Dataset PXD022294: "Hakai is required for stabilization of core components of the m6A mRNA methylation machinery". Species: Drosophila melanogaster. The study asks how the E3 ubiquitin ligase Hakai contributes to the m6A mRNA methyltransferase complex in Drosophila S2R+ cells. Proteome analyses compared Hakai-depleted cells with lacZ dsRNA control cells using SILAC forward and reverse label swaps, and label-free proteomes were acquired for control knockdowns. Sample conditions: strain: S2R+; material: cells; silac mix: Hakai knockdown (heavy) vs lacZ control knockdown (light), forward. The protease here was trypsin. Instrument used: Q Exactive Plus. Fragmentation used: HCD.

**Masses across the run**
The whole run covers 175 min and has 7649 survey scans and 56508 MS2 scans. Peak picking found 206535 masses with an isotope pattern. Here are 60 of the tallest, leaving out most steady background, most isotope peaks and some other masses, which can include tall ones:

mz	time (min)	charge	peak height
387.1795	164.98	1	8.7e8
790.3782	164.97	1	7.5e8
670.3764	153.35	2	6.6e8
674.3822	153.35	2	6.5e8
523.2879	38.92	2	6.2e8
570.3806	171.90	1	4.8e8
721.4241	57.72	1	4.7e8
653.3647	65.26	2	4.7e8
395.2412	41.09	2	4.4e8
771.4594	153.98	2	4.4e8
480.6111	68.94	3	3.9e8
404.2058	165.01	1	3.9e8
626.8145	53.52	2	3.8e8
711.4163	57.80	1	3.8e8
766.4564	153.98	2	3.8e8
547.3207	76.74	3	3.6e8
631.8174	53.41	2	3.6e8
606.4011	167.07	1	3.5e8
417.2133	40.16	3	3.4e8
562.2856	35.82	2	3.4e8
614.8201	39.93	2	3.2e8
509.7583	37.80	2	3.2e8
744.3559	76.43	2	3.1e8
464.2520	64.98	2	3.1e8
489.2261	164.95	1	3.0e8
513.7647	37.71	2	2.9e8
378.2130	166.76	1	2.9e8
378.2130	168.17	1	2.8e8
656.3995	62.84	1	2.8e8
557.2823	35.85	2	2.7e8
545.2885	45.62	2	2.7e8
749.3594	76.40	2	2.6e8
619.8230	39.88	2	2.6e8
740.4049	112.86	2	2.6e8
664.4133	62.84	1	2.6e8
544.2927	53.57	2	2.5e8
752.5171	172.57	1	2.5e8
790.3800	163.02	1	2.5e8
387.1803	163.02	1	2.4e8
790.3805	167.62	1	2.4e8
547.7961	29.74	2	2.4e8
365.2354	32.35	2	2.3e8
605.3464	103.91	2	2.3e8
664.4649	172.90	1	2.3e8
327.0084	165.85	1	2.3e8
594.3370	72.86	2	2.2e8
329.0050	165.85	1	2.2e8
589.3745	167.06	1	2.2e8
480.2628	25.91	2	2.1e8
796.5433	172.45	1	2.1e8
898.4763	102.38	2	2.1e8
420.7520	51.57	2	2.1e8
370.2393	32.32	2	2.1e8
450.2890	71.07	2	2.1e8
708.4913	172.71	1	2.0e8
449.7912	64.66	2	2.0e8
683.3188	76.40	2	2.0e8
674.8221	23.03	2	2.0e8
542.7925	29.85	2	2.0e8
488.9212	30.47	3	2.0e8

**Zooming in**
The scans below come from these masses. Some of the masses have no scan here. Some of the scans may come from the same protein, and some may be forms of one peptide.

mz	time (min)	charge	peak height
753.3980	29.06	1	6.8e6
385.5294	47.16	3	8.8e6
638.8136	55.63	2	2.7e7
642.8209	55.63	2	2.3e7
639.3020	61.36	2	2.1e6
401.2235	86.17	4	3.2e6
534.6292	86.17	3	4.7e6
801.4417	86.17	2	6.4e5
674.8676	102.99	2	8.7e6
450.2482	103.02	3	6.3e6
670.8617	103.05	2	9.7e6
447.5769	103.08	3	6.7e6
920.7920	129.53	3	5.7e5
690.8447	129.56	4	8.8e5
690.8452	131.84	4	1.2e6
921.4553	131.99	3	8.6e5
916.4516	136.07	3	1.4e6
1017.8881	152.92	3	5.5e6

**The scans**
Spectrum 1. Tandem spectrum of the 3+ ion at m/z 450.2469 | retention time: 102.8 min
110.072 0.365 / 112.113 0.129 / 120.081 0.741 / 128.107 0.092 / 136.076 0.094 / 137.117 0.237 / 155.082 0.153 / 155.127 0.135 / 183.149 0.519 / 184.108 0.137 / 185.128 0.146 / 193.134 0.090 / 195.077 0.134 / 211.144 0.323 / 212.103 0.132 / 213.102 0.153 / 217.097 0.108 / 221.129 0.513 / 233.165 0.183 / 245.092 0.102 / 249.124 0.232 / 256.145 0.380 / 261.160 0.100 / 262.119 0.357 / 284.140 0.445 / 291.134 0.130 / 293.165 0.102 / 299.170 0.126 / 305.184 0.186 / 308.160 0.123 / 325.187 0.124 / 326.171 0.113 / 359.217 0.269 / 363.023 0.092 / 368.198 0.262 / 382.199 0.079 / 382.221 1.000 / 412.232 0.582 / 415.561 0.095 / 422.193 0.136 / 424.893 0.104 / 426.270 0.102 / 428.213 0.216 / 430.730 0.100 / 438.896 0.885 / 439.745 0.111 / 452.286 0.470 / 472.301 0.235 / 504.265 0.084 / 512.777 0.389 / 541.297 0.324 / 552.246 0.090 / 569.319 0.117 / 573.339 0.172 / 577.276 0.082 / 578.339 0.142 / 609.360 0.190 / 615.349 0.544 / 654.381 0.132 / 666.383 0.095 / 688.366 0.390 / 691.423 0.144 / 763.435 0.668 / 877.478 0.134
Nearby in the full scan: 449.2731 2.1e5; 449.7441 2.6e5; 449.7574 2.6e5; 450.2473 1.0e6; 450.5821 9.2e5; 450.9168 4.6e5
Marked peaks: {"y7(2+)": 382.221, "immonium F": 120.081, "y7": 763.435, "y11(3+)": 412.232, "y9(2+)": 512.777, "immonium H": 110.072, "y3": 359.217, "y1-18": 137.117, "y4": 472.301, "y5": 609.360, "y5(2+)": 305.184, "a2": 184.108, "y1": 155.127, "y8": 877.478, "b2-17": 195.077, "b2": 212.103, "b3": 325.187, "b3-17": 308.160, "y10(2+)": 569.319, "y8-17(2+)": 430.730, "y6": 666.383, "y9-17(2+)": 504.265}
Peptide call: NPLFNPGHIFGK(+8.01)
ID confidence: near certain
Also possible: none

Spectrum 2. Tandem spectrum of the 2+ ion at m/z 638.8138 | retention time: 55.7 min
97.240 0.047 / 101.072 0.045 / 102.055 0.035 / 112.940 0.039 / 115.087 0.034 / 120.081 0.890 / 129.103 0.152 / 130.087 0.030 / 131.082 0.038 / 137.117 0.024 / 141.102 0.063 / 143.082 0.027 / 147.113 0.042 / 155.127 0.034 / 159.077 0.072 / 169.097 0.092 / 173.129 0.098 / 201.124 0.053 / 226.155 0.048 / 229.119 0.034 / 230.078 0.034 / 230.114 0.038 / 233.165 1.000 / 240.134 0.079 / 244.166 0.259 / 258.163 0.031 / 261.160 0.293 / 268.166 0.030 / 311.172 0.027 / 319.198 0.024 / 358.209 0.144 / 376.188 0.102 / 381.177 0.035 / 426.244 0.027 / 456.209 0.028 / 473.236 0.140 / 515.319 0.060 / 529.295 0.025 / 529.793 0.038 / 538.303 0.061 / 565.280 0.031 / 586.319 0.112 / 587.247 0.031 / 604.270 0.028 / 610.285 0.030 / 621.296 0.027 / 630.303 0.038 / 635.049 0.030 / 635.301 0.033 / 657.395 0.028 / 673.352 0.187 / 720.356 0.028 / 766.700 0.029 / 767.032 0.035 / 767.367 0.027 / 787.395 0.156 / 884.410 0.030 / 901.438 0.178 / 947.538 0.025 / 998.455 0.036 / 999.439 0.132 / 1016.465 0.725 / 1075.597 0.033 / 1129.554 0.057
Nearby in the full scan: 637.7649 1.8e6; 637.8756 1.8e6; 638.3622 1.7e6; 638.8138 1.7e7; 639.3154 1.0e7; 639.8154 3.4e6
Marked peaks: {"a2": 233.165, "immonium F": 120.081, "y9": 1016.465, "b2": 261.160, "y2": 244.166, "y6": 673.352, "y8": 901.438, "y7": 787.395, "y1-18": 129.103, "y3": 358.209, "y4": 473.236, "y9-17": 999.439, "y5": 586.319, "b3": 376.188, "internal SI-28": 173.129, "y10": 1129.554, "internal SI": 201.124, "y2-18": 226.155, "y1": 147.113, "parent-17(2+)": 630.303, "y9-18": 998.455, "internal LD": 229.119, "internal DN": 230.078, "b5-17": 587.247, "y10(2+)": 565.280, "y1-17": 130.087, "y8-17": 884.410, "y4-17": 456.209, "b5": 604.270}
Peptide call: FLDNNSIDNPK
ID confidence: near certain
Also possible: none

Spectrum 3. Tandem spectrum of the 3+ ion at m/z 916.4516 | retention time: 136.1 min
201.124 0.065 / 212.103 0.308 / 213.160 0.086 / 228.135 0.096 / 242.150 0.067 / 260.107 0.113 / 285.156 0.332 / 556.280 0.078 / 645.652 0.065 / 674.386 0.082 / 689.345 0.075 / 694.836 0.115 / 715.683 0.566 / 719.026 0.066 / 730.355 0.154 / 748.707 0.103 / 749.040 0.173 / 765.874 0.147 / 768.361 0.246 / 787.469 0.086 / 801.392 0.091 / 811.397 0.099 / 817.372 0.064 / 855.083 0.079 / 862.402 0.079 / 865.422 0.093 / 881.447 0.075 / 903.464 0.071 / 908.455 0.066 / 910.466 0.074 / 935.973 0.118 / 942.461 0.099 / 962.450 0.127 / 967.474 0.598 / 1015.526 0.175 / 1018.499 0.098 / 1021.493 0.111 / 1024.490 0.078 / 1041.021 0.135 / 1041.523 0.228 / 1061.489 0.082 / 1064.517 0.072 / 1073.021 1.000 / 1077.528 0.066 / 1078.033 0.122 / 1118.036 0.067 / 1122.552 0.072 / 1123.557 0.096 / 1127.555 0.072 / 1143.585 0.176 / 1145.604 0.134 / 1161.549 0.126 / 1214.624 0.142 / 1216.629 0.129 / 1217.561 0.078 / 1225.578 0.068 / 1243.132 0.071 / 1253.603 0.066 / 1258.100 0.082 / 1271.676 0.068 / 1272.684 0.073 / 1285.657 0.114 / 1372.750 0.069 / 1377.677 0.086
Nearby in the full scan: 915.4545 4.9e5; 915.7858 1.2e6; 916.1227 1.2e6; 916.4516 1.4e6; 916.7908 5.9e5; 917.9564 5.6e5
Marked peaks: {"y9": 1143.585, "y8": 1015.526, "b13(2+)": 730.355, "b14(2+)": 765.874, "y10": 1214.624, "b8": 962.450, "b12(2+)": 694.836, "y11": 1285.657, "b2": 260.107, "b16(2+)": 865.422, "b15(2+)": 801.392, "y7": 787.469, "y6": 674.386, "y22(2+)": 1243.132}
Peptide call: MQLSEHVHPSLEAAAQC(+125.05)IELSVAR selected as M+3
ID confidence: very likely
Also possible: none

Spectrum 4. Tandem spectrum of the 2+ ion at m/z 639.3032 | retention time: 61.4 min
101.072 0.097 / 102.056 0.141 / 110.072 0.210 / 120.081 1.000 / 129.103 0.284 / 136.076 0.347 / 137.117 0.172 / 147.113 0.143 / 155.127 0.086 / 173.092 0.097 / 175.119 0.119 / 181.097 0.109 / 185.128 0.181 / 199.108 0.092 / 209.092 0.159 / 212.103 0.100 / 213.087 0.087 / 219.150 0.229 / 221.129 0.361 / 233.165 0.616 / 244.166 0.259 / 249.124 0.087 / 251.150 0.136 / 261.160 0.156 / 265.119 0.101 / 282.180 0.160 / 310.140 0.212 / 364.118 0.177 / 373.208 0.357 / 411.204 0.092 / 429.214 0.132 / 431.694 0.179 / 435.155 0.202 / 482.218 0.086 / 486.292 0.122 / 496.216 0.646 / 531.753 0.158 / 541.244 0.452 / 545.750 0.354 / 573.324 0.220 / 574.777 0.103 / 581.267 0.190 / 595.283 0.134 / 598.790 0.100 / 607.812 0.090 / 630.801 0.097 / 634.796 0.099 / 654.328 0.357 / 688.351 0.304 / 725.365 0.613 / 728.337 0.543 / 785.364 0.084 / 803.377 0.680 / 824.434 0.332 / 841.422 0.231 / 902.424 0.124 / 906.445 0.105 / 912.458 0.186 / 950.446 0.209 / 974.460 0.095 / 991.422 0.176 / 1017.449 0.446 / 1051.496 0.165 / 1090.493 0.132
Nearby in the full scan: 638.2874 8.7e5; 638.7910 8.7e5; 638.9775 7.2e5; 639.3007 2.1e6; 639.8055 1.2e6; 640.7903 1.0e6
Marked peaks: {"immonium F": 120.081, "a2": 233.165, "y9": 1017.449, "y1-18": 129.103, "y2": 244.166, "b2": 261.160, "y1": 147.113, "y8": 902.424}
Peptide call: FLDN(+0.98)NSIDNPK
ID confidence: long shot
Also possible: FLDNN(+0.98)SIDNPK [long shot]; FLDNNSIDN(+0.98)PK [long shot]
Same sequence; the site is what is uncertain.

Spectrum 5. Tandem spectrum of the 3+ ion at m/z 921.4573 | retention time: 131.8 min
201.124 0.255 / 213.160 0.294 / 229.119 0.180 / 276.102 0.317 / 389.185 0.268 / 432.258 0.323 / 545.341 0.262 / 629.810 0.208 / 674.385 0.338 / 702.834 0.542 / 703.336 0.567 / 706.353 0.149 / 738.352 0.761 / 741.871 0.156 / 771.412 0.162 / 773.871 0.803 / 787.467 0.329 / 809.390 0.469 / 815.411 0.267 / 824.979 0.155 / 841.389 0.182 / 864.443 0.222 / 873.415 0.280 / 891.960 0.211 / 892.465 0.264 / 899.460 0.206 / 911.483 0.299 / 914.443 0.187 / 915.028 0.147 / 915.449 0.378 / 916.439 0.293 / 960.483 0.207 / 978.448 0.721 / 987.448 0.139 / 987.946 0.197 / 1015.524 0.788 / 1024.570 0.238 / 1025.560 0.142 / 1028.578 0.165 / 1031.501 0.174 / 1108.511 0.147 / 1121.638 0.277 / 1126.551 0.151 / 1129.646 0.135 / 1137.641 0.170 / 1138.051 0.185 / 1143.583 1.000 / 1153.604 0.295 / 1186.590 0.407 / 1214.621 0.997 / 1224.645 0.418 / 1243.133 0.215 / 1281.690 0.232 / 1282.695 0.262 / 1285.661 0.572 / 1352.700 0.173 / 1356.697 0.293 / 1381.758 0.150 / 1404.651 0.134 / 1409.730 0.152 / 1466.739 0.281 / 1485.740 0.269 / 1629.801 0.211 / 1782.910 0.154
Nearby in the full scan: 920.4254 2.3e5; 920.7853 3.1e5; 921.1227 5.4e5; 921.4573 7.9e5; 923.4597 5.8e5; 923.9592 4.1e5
Marked peaks: {"y9": 1143.583, "y10": 1214.621, "b14(2+)": 773.871, "y8": 1015.524, "b13(2+)": 738.352, "b8": 978.448, "y11": 1285.661, "b12(2+) 13C": 703.336, "b12(2+)": 702.834, "b15(2+)": 809.390, "y21(2+)": 1186.590, "b8-64 13C": 915.449, "y6": 674.385, "y7": 787.467, "y4": 432.258, "b2": 276.102, "y12": 1356.697, "b16(2+)": 873.415, "y13": 1485.740, "b3": 389.185, "y16(2+) 13C": 892.465, "y5": 545.341, "internal LS": 201.124, "y22(2+)": 1243.133, "y16(2+)": 891.960, "y17(2+)": 960.483, "parent-64(3+)": 899.460, "b17(2+) 13C": 987.946, "b8-64": 914.443, "b7": 841.389, "y16": 1782.910, "y9-17": 1126.551, "b19(2+)": 1108.511, "b17(2+)": 987.448, "b12": 1404.651}
Peptide call: M(+15.99)QLSEHVHPSLEAAAQC(+125.05)IELSVAR selected as M+2
ID confidence: near certain
Also possible: none

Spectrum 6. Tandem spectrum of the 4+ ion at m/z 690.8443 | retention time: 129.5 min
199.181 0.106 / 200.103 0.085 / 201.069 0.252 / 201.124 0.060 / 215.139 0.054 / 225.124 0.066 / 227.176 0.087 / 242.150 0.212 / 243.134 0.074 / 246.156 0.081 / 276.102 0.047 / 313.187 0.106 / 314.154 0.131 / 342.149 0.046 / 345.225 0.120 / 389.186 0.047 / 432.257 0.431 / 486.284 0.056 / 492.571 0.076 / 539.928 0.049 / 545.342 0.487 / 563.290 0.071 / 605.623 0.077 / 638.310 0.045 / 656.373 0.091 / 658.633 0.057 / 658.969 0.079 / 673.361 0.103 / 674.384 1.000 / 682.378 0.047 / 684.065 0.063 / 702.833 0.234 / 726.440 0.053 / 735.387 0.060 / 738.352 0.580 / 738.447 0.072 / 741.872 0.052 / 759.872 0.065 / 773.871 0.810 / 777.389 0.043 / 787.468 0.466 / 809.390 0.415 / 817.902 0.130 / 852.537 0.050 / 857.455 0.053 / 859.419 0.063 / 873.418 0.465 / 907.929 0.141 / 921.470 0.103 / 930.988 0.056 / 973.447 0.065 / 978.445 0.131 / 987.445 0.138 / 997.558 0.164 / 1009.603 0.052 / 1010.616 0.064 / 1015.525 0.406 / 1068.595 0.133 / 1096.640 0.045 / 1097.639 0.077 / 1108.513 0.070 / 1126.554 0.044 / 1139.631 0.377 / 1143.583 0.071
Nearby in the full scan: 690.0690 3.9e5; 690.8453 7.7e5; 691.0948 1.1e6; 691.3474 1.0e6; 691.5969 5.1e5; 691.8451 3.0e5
Marked peaks: {"y6": 674.384, "b14(2+)": 773.871, "b13(2+)": 738.352, "y5": 545.342, "y7": 787.468, "b16(2+)": 873.418, "y4": 432.257, "b15(2+)": 809.390, "y8": 1015.525, "b12(2+)": 702.833, "internal QL": 242.150, "b17(2+)": 987.445, "b8": 978.445, "internal C(+125.05)I-28": 314.154, "y3": 345.225, "y6-18": 656.373, "internal AQ": 200.103, "y2": 246.156, "b17(3+) 13C": 658.969, "b13(3+)": 492.571, "internal LE": 243.134, "y9": 1143.583, "y9-18(2+)": 563.290, "b19(2+)": 1108.513, "internal LE-18": 225.124, "internal LS": 201.124, "b17(3+)": 658.633, "internal LE-28": 215.139, "b15(3+)": 539.928, "b3": 389.186, "b2": 276.102, "internal C(+125.05)I": 342.149, "b11(2+)": 638.310, "y9-17": 1126.554, "b7-64": 777.389}
Peptide call: M(+15.99)QLSEHVHPSLEAAAQC(+125.05)IELSVAR
ID confidence: near certain
Also possible: none

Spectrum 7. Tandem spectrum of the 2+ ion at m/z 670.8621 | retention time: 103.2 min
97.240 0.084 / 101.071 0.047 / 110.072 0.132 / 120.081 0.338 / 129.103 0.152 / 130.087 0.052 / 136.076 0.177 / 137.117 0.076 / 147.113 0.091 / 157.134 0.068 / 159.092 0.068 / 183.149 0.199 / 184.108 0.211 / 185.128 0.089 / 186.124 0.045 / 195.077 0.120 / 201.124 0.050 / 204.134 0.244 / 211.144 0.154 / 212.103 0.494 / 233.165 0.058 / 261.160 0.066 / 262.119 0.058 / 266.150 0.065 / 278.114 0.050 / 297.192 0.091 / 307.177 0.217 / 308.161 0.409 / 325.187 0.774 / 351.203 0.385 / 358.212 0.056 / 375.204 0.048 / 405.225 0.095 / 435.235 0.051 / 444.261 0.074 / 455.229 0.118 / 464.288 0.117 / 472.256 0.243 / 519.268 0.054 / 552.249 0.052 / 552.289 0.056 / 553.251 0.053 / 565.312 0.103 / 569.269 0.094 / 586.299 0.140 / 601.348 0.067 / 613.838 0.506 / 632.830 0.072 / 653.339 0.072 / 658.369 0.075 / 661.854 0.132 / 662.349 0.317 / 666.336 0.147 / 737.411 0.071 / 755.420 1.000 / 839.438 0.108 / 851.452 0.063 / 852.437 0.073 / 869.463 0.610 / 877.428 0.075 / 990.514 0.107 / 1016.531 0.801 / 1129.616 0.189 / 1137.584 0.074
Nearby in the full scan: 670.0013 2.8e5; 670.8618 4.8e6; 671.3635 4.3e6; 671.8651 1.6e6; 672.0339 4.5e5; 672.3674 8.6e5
Compared with scan 1, this peptide measures about 8.01 Da lighter. The peaks in common include scan 1's b2 and b3. Shifted by that mass: that scan's y1 to 147.113, y3 to 351.203, y4 to 464.288, y5 to 601.348, y6 to 658.369.
Marked peaks: {"y7": 755.420, "y9": 1016.531, "b3": 325.187, "y8": 869.463, "y11(2+)": 613.838, "b2": 212.103, "b3-17": 308.161, "y3": 351.203, "immonium F": 120.081, "parent-17(2+)": 662.349, "y2": 204.134, "b4": 472.256, "b3-18": 307.177, "a2": 184.108, "internal PL-28": 183.149, "y10": 1129.616, "internal PL": 211.144, "y1-18": 129.103, "b5": 586.299, "immonium H": 110.072, "parent-18(2+)": 661.854, "b2-17": 195.077, "b4-17": 455.229, "y4": 464.288, "b9": 990.514, "y10(2+)": 565.312, "internal PGHI": 405.225, "b5-17": 569.269, "a3": 297.192, "y1": 147.113, "y6": 658.369, "b8": 877.428, "a4": 444.261, "b10": 1137.584, "y8-17": 852.437, "y5": 601.348, "internal LF": 261.160, "internal FN": 262.119, "internal LF-28": 233.165, "internal PLF": 358.212, "y1-17": 130.087, "y8(2+)": 435.235, "internal LFN": 375.204, "y2-18": 186.124}
Peptide call: NPLFNPGHIFGK
ID confidence: near certain
Also possible: none

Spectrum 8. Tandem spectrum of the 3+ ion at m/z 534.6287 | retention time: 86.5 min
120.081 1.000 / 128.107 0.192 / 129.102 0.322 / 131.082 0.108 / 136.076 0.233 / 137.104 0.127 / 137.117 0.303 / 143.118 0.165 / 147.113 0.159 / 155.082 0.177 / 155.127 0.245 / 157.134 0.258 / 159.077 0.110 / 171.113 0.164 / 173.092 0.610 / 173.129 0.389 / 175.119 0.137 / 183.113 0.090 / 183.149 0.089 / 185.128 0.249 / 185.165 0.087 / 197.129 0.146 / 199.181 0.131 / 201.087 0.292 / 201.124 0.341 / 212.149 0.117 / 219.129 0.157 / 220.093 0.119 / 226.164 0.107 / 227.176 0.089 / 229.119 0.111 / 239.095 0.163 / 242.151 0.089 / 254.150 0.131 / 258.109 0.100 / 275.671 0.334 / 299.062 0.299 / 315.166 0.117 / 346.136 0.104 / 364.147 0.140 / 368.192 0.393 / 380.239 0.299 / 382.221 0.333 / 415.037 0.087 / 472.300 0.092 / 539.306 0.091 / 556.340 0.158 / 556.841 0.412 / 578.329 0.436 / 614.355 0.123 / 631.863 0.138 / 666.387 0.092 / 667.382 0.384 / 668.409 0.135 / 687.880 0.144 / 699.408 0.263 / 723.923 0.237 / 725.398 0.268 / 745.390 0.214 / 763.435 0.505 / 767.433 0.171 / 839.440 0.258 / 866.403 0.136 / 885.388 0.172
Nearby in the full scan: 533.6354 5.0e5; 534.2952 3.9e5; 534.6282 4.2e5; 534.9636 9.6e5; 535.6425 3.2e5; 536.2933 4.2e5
Relative to scan 1, this peptide measures about 253.15 Da heavier. Recurring here: that scan's y1, y4, y6, y7 and y7(2+). Shifted by that mass: that scan's b3 to 578.329 (b5 here).
Marked peaks: {"immonium F": 120.081, "y7": 763.435, "b5": 578.329, "b3": 368.192, "y7(2+)": 382.221, "y1-18": 137.117, "b6": 725.398, "b7": 839.440, "y1": 155.127, "b2": 254.150, "y2": 212.149, "y4": 472.300, "y6": 666.387}
Peptide call: SR(+10.01)NPLFNPGHIFGK(+8.01)
ID confidence: near certain
Also possible: none

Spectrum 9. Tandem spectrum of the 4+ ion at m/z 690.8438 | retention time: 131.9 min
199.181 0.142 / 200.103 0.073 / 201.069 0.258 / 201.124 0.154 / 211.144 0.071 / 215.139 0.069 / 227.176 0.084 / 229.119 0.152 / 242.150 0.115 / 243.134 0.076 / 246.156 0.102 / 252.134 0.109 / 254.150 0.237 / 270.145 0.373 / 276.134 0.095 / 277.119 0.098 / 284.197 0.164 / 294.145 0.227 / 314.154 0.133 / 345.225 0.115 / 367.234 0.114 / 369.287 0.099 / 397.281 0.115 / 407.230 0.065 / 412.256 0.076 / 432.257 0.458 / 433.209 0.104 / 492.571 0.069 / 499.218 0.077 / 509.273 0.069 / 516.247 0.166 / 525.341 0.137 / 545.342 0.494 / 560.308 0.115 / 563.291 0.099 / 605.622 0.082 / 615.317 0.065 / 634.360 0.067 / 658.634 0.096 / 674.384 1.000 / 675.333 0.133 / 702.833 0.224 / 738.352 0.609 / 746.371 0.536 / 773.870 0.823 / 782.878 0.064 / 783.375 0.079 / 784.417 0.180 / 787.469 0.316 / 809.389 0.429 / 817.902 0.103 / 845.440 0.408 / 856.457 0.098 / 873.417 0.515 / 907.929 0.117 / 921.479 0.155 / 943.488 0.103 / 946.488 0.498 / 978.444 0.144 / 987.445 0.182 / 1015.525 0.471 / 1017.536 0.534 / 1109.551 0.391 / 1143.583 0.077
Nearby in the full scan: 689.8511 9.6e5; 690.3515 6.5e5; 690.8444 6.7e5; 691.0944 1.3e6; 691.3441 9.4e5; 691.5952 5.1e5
The same precursor as scan 6, but 2 min later. The peaks in common include scan 6's y2, y3, y4, y5, y6, y7, y8 and y9.
Marked peaks: {"y6": 674.384, "b14(2+)": 773.870, "b13(2+)": 738.352, "b16(2+)": 873.417, "y5": 545.342, "y8": 1015.525, "y4": 432.257, "b15(2+)": 809.389, "y7": 787.469, "b12(2+)": 702.833, "b17(2+)": 987.445, "b14(3+)": 516.247, "internal LS": 201.124, "b8": 978.444, "internal QL": 242.150, "y3": 345.225, "y2": 246.156, "y9-18(2+)": 563.291, "b17(3+)": 658.634, "y9": 1143.583, "internal LE": 243.134, "internal AQ": 200.103, "b13(3+)": 492.571, "internal LE-28": 215.139}
Peptide call: M(+15.99)QLSEHVHPSLEAAAQC(+125.05)IELSVAR
ID confidence: near certain
Also possible: none

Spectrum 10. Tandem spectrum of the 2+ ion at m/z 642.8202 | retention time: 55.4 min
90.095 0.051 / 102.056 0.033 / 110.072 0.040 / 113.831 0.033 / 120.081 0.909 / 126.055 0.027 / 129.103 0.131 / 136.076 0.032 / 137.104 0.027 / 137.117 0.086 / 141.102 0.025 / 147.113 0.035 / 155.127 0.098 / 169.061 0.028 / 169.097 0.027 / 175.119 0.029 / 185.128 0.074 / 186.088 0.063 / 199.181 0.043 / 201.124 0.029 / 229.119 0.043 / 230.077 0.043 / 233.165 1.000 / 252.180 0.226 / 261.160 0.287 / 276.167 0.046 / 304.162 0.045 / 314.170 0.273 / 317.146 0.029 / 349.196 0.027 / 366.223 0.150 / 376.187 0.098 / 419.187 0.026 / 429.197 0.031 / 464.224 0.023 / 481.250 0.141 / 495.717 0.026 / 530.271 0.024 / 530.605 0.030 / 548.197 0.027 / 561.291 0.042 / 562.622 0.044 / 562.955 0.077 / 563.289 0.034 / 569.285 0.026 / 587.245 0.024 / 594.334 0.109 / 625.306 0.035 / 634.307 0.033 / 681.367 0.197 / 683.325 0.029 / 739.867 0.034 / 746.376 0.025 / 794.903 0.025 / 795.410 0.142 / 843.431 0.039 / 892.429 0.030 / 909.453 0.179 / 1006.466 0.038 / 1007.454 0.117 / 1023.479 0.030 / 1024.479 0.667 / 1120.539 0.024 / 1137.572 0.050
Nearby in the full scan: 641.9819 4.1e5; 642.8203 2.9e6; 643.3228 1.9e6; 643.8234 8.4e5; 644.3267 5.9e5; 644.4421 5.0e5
Compared with scan 2, this peptide measures about 8.01 Da heavier. The peaks in common include that scan's b2 and b3. Moved by the same mass: that scan's y1 to 155.127, y2 to 252.180, y3 to 366.223, y4 to 481.250, y5 to 594.334.
Marked peaks: {"a2": 233.165, "immonium F": 120.081, "y9": 1024.479, "b2": 261.160, "y2": 252.180, "y6": 681.367, "y8": 909.453, "y3": 366.223, "y7": 795.410, "y4": 481.250, "y9-17": 1007.454, "y5": 594.334, "b3": 376.187, "y1": 155.127, "y1-18": 137.117, "y10": 1137.572, "internal DN": 230.077, "internal LD": 229.119, "y9-18": 1006.466, "parent-17(2+)": 634.307, "y8-17": 892.429, "internal SI": 201.124, "y3-17": 349.196, "y10(2+)": 569.285, "y10-17": 1120.539, "b5-17": 587.245, "y4-17": 464.224}
Peptide call: FLDNNSIDNPK(+8.01)
ID confidence: near certain
Also possible: none

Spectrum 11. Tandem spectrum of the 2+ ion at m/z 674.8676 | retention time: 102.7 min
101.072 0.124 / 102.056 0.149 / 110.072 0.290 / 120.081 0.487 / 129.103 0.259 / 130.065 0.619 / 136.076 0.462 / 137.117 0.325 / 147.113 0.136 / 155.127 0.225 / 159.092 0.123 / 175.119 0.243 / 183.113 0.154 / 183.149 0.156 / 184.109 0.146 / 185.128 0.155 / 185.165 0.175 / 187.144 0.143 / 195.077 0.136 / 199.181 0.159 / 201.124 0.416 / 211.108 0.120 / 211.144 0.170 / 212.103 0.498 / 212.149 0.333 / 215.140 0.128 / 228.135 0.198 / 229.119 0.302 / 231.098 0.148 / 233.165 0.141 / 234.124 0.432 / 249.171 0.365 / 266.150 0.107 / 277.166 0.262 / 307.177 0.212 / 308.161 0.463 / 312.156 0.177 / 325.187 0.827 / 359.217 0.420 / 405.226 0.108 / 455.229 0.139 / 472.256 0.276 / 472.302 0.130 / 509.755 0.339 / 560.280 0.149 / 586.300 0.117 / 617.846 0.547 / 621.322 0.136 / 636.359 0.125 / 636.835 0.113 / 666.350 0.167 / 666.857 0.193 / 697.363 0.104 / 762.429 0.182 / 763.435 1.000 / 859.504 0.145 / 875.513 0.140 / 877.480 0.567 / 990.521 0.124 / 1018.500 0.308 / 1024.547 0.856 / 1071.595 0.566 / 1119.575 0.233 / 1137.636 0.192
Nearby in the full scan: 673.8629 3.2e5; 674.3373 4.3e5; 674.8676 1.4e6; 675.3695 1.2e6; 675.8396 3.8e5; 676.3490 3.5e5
Same neutral mass as scan 1, in a different charge state and at about the same time. Shared peaks include scan 1's b2, b3, y1, y3, y4, y7 and y8.
Marked peaks: {"y7": 763.435, "y9": 1024.547, "b3": 325.187, "y8": 877.480, "y11(2+)": 617.846, "b2": 212.103, "immonium F": 120.081, "b3-17": 308.161, "y3": 359.217, "y2": 212.149, "y1-18": 137.117, "immonium H": 110.072, "b4": 472.256, "b10-18": 1119.575, "y1": 155.127, "b3-18": 307.177, "parent-17(2+) 13C": 666.857, "y10": 1137.636, "internal PL": 211.144, "parent-17(2+)": 666.350, "internal PL-28": 183.149, "a2": 184.109, "b4-17": 455.229, "b2-17": 195.077, "y4": 472.302, "b9": 990.521, "b5": 586.300, "internal PGHI": 405.226}
Peptide call: NPLFNPGHIFGK(+8.01)
ID confidence: near certain
Also possible: none

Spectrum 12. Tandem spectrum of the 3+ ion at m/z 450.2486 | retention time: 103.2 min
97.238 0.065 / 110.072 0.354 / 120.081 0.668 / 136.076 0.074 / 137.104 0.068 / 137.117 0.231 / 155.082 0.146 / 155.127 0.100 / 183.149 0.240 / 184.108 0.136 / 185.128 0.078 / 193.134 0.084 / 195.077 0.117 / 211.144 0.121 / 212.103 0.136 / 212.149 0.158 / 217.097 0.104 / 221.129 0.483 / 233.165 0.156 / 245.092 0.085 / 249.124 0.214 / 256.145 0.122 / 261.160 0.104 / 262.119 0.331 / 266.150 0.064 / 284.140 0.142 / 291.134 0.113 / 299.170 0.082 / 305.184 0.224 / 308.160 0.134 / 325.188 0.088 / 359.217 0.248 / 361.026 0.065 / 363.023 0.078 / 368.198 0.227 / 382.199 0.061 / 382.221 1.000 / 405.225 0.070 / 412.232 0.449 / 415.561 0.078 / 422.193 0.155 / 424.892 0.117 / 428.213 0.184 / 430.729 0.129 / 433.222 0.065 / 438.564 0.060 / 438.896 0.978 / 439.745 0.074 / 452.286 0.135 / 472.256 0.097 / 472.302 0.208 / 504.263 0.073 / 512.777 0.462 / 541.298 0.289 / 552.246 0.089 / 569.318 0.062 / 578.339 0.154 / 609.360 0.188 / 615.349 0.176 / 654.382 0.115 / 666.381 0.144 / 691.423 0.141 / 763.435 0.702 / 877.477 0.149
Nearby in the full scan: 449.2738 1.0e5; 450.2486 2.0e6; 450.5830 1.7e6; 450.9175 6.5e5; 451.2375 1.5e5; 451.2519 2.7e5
The same neutral mass as scan 11, at another charge and at about the same time. Recurring here: scan 11's b3, b4, y1, y2, y3, y4, y7 and y8.
Marked peaks: {"y7(2+)": 382.221, "y7": 763.435, "immonium F": 120.081, "y9(2+)": 512.777, "y11(3+)": 412.232, "immonium H": 110.072, "internal FN": 262.119, "y3": 359.217, "internal PL-28": 183.149, "y1-18": 137.117, "y5(2+)": 305.184, "y4": 472.302, "y5": 609.360, "y2": 212.149, "internal LF-28": 233.165, "y8": 877.477, "internal PG": 155.082, "y6": 666.381, "b2": 212.103, "a2": 184.108, "b3-17": 308.160, "y8-17(2+)": 430.729, "internal PL": 211.144, "b2-17": 195.077, "internal LF": 261.160, "y1": 155.127, "b4": 472.256, "b3": 325.188, "y9-17(2+)": 504.263, "internal PGHI": 405.225, "y10(2+)": 569.318}
Peptide call: NPLFNPGHIFGK(+8.01)
ID confidence: near certain
Also possible: none

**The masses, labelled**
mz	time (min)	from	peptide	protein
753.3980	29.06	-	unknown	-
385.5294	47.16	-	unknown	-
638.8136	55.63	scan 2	FLDNNSIDNPK	Egm
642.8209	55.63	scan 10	FLDNNSIDNPK(+8.01)	Egm
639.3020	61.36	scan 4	FLDN(+0.98)NSIDNPK (only a guess)	Egm, if the peptide is right
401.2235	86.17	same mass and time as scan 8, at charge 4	SR(+10.01)NPLFNPGHIFGK(+8.01)	Egm
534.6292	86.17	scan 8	SR(+10.01)NPLFNPGHIFGK(+8.01)	Egm
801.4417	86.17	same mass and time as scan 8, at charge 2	SR(+10.01)NPLFNPGHIFGK(+8.01)	Egm
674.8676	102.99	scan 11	NPLFNPGHIFGK(+8.01)	Egm
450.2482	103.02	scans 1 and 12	NPLFNPGHIFGK(+8.01)	Egm
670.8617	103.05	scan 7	NPLFNPGHIFGK	Egm
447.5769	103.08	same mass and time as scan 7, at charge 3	NPLFNPGHIFGK	Egm
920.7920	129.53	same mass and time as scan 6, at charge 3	M(+15.99)QLSEHVHPSLEAAAQC(+125.05)IELSVAR	Egm
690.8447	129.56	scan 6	M(+15.99)QLSEHVHPSLEAAAQC(+125.05)IELSVAR	Egm
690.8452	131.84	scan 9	M(+15.99)QLSEHVHPSLEAAAQC(+125.05)IELSVAR	Egm
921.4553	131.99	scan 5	M(+15.99)QLSEHVHPSLEAAAQC(+125.05)IELSVAR selected as M+2	Egm
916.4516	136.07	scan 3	MQLSEHVHPSLEAAAQC(+125.05)IELSVAR selected as M+3	Egm
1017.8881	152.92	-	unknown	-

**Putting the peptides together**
- Scans 1, 2, 3, 5, 6, 7, 8, 9, 10, 11 and 12: 4 peptides of Complex I assembly factor Egm, mitochondrial (Egm, Q5U117). These scans cover residues 475-499 and 502-525 of its 639 residues. Scan 4 may belong here too.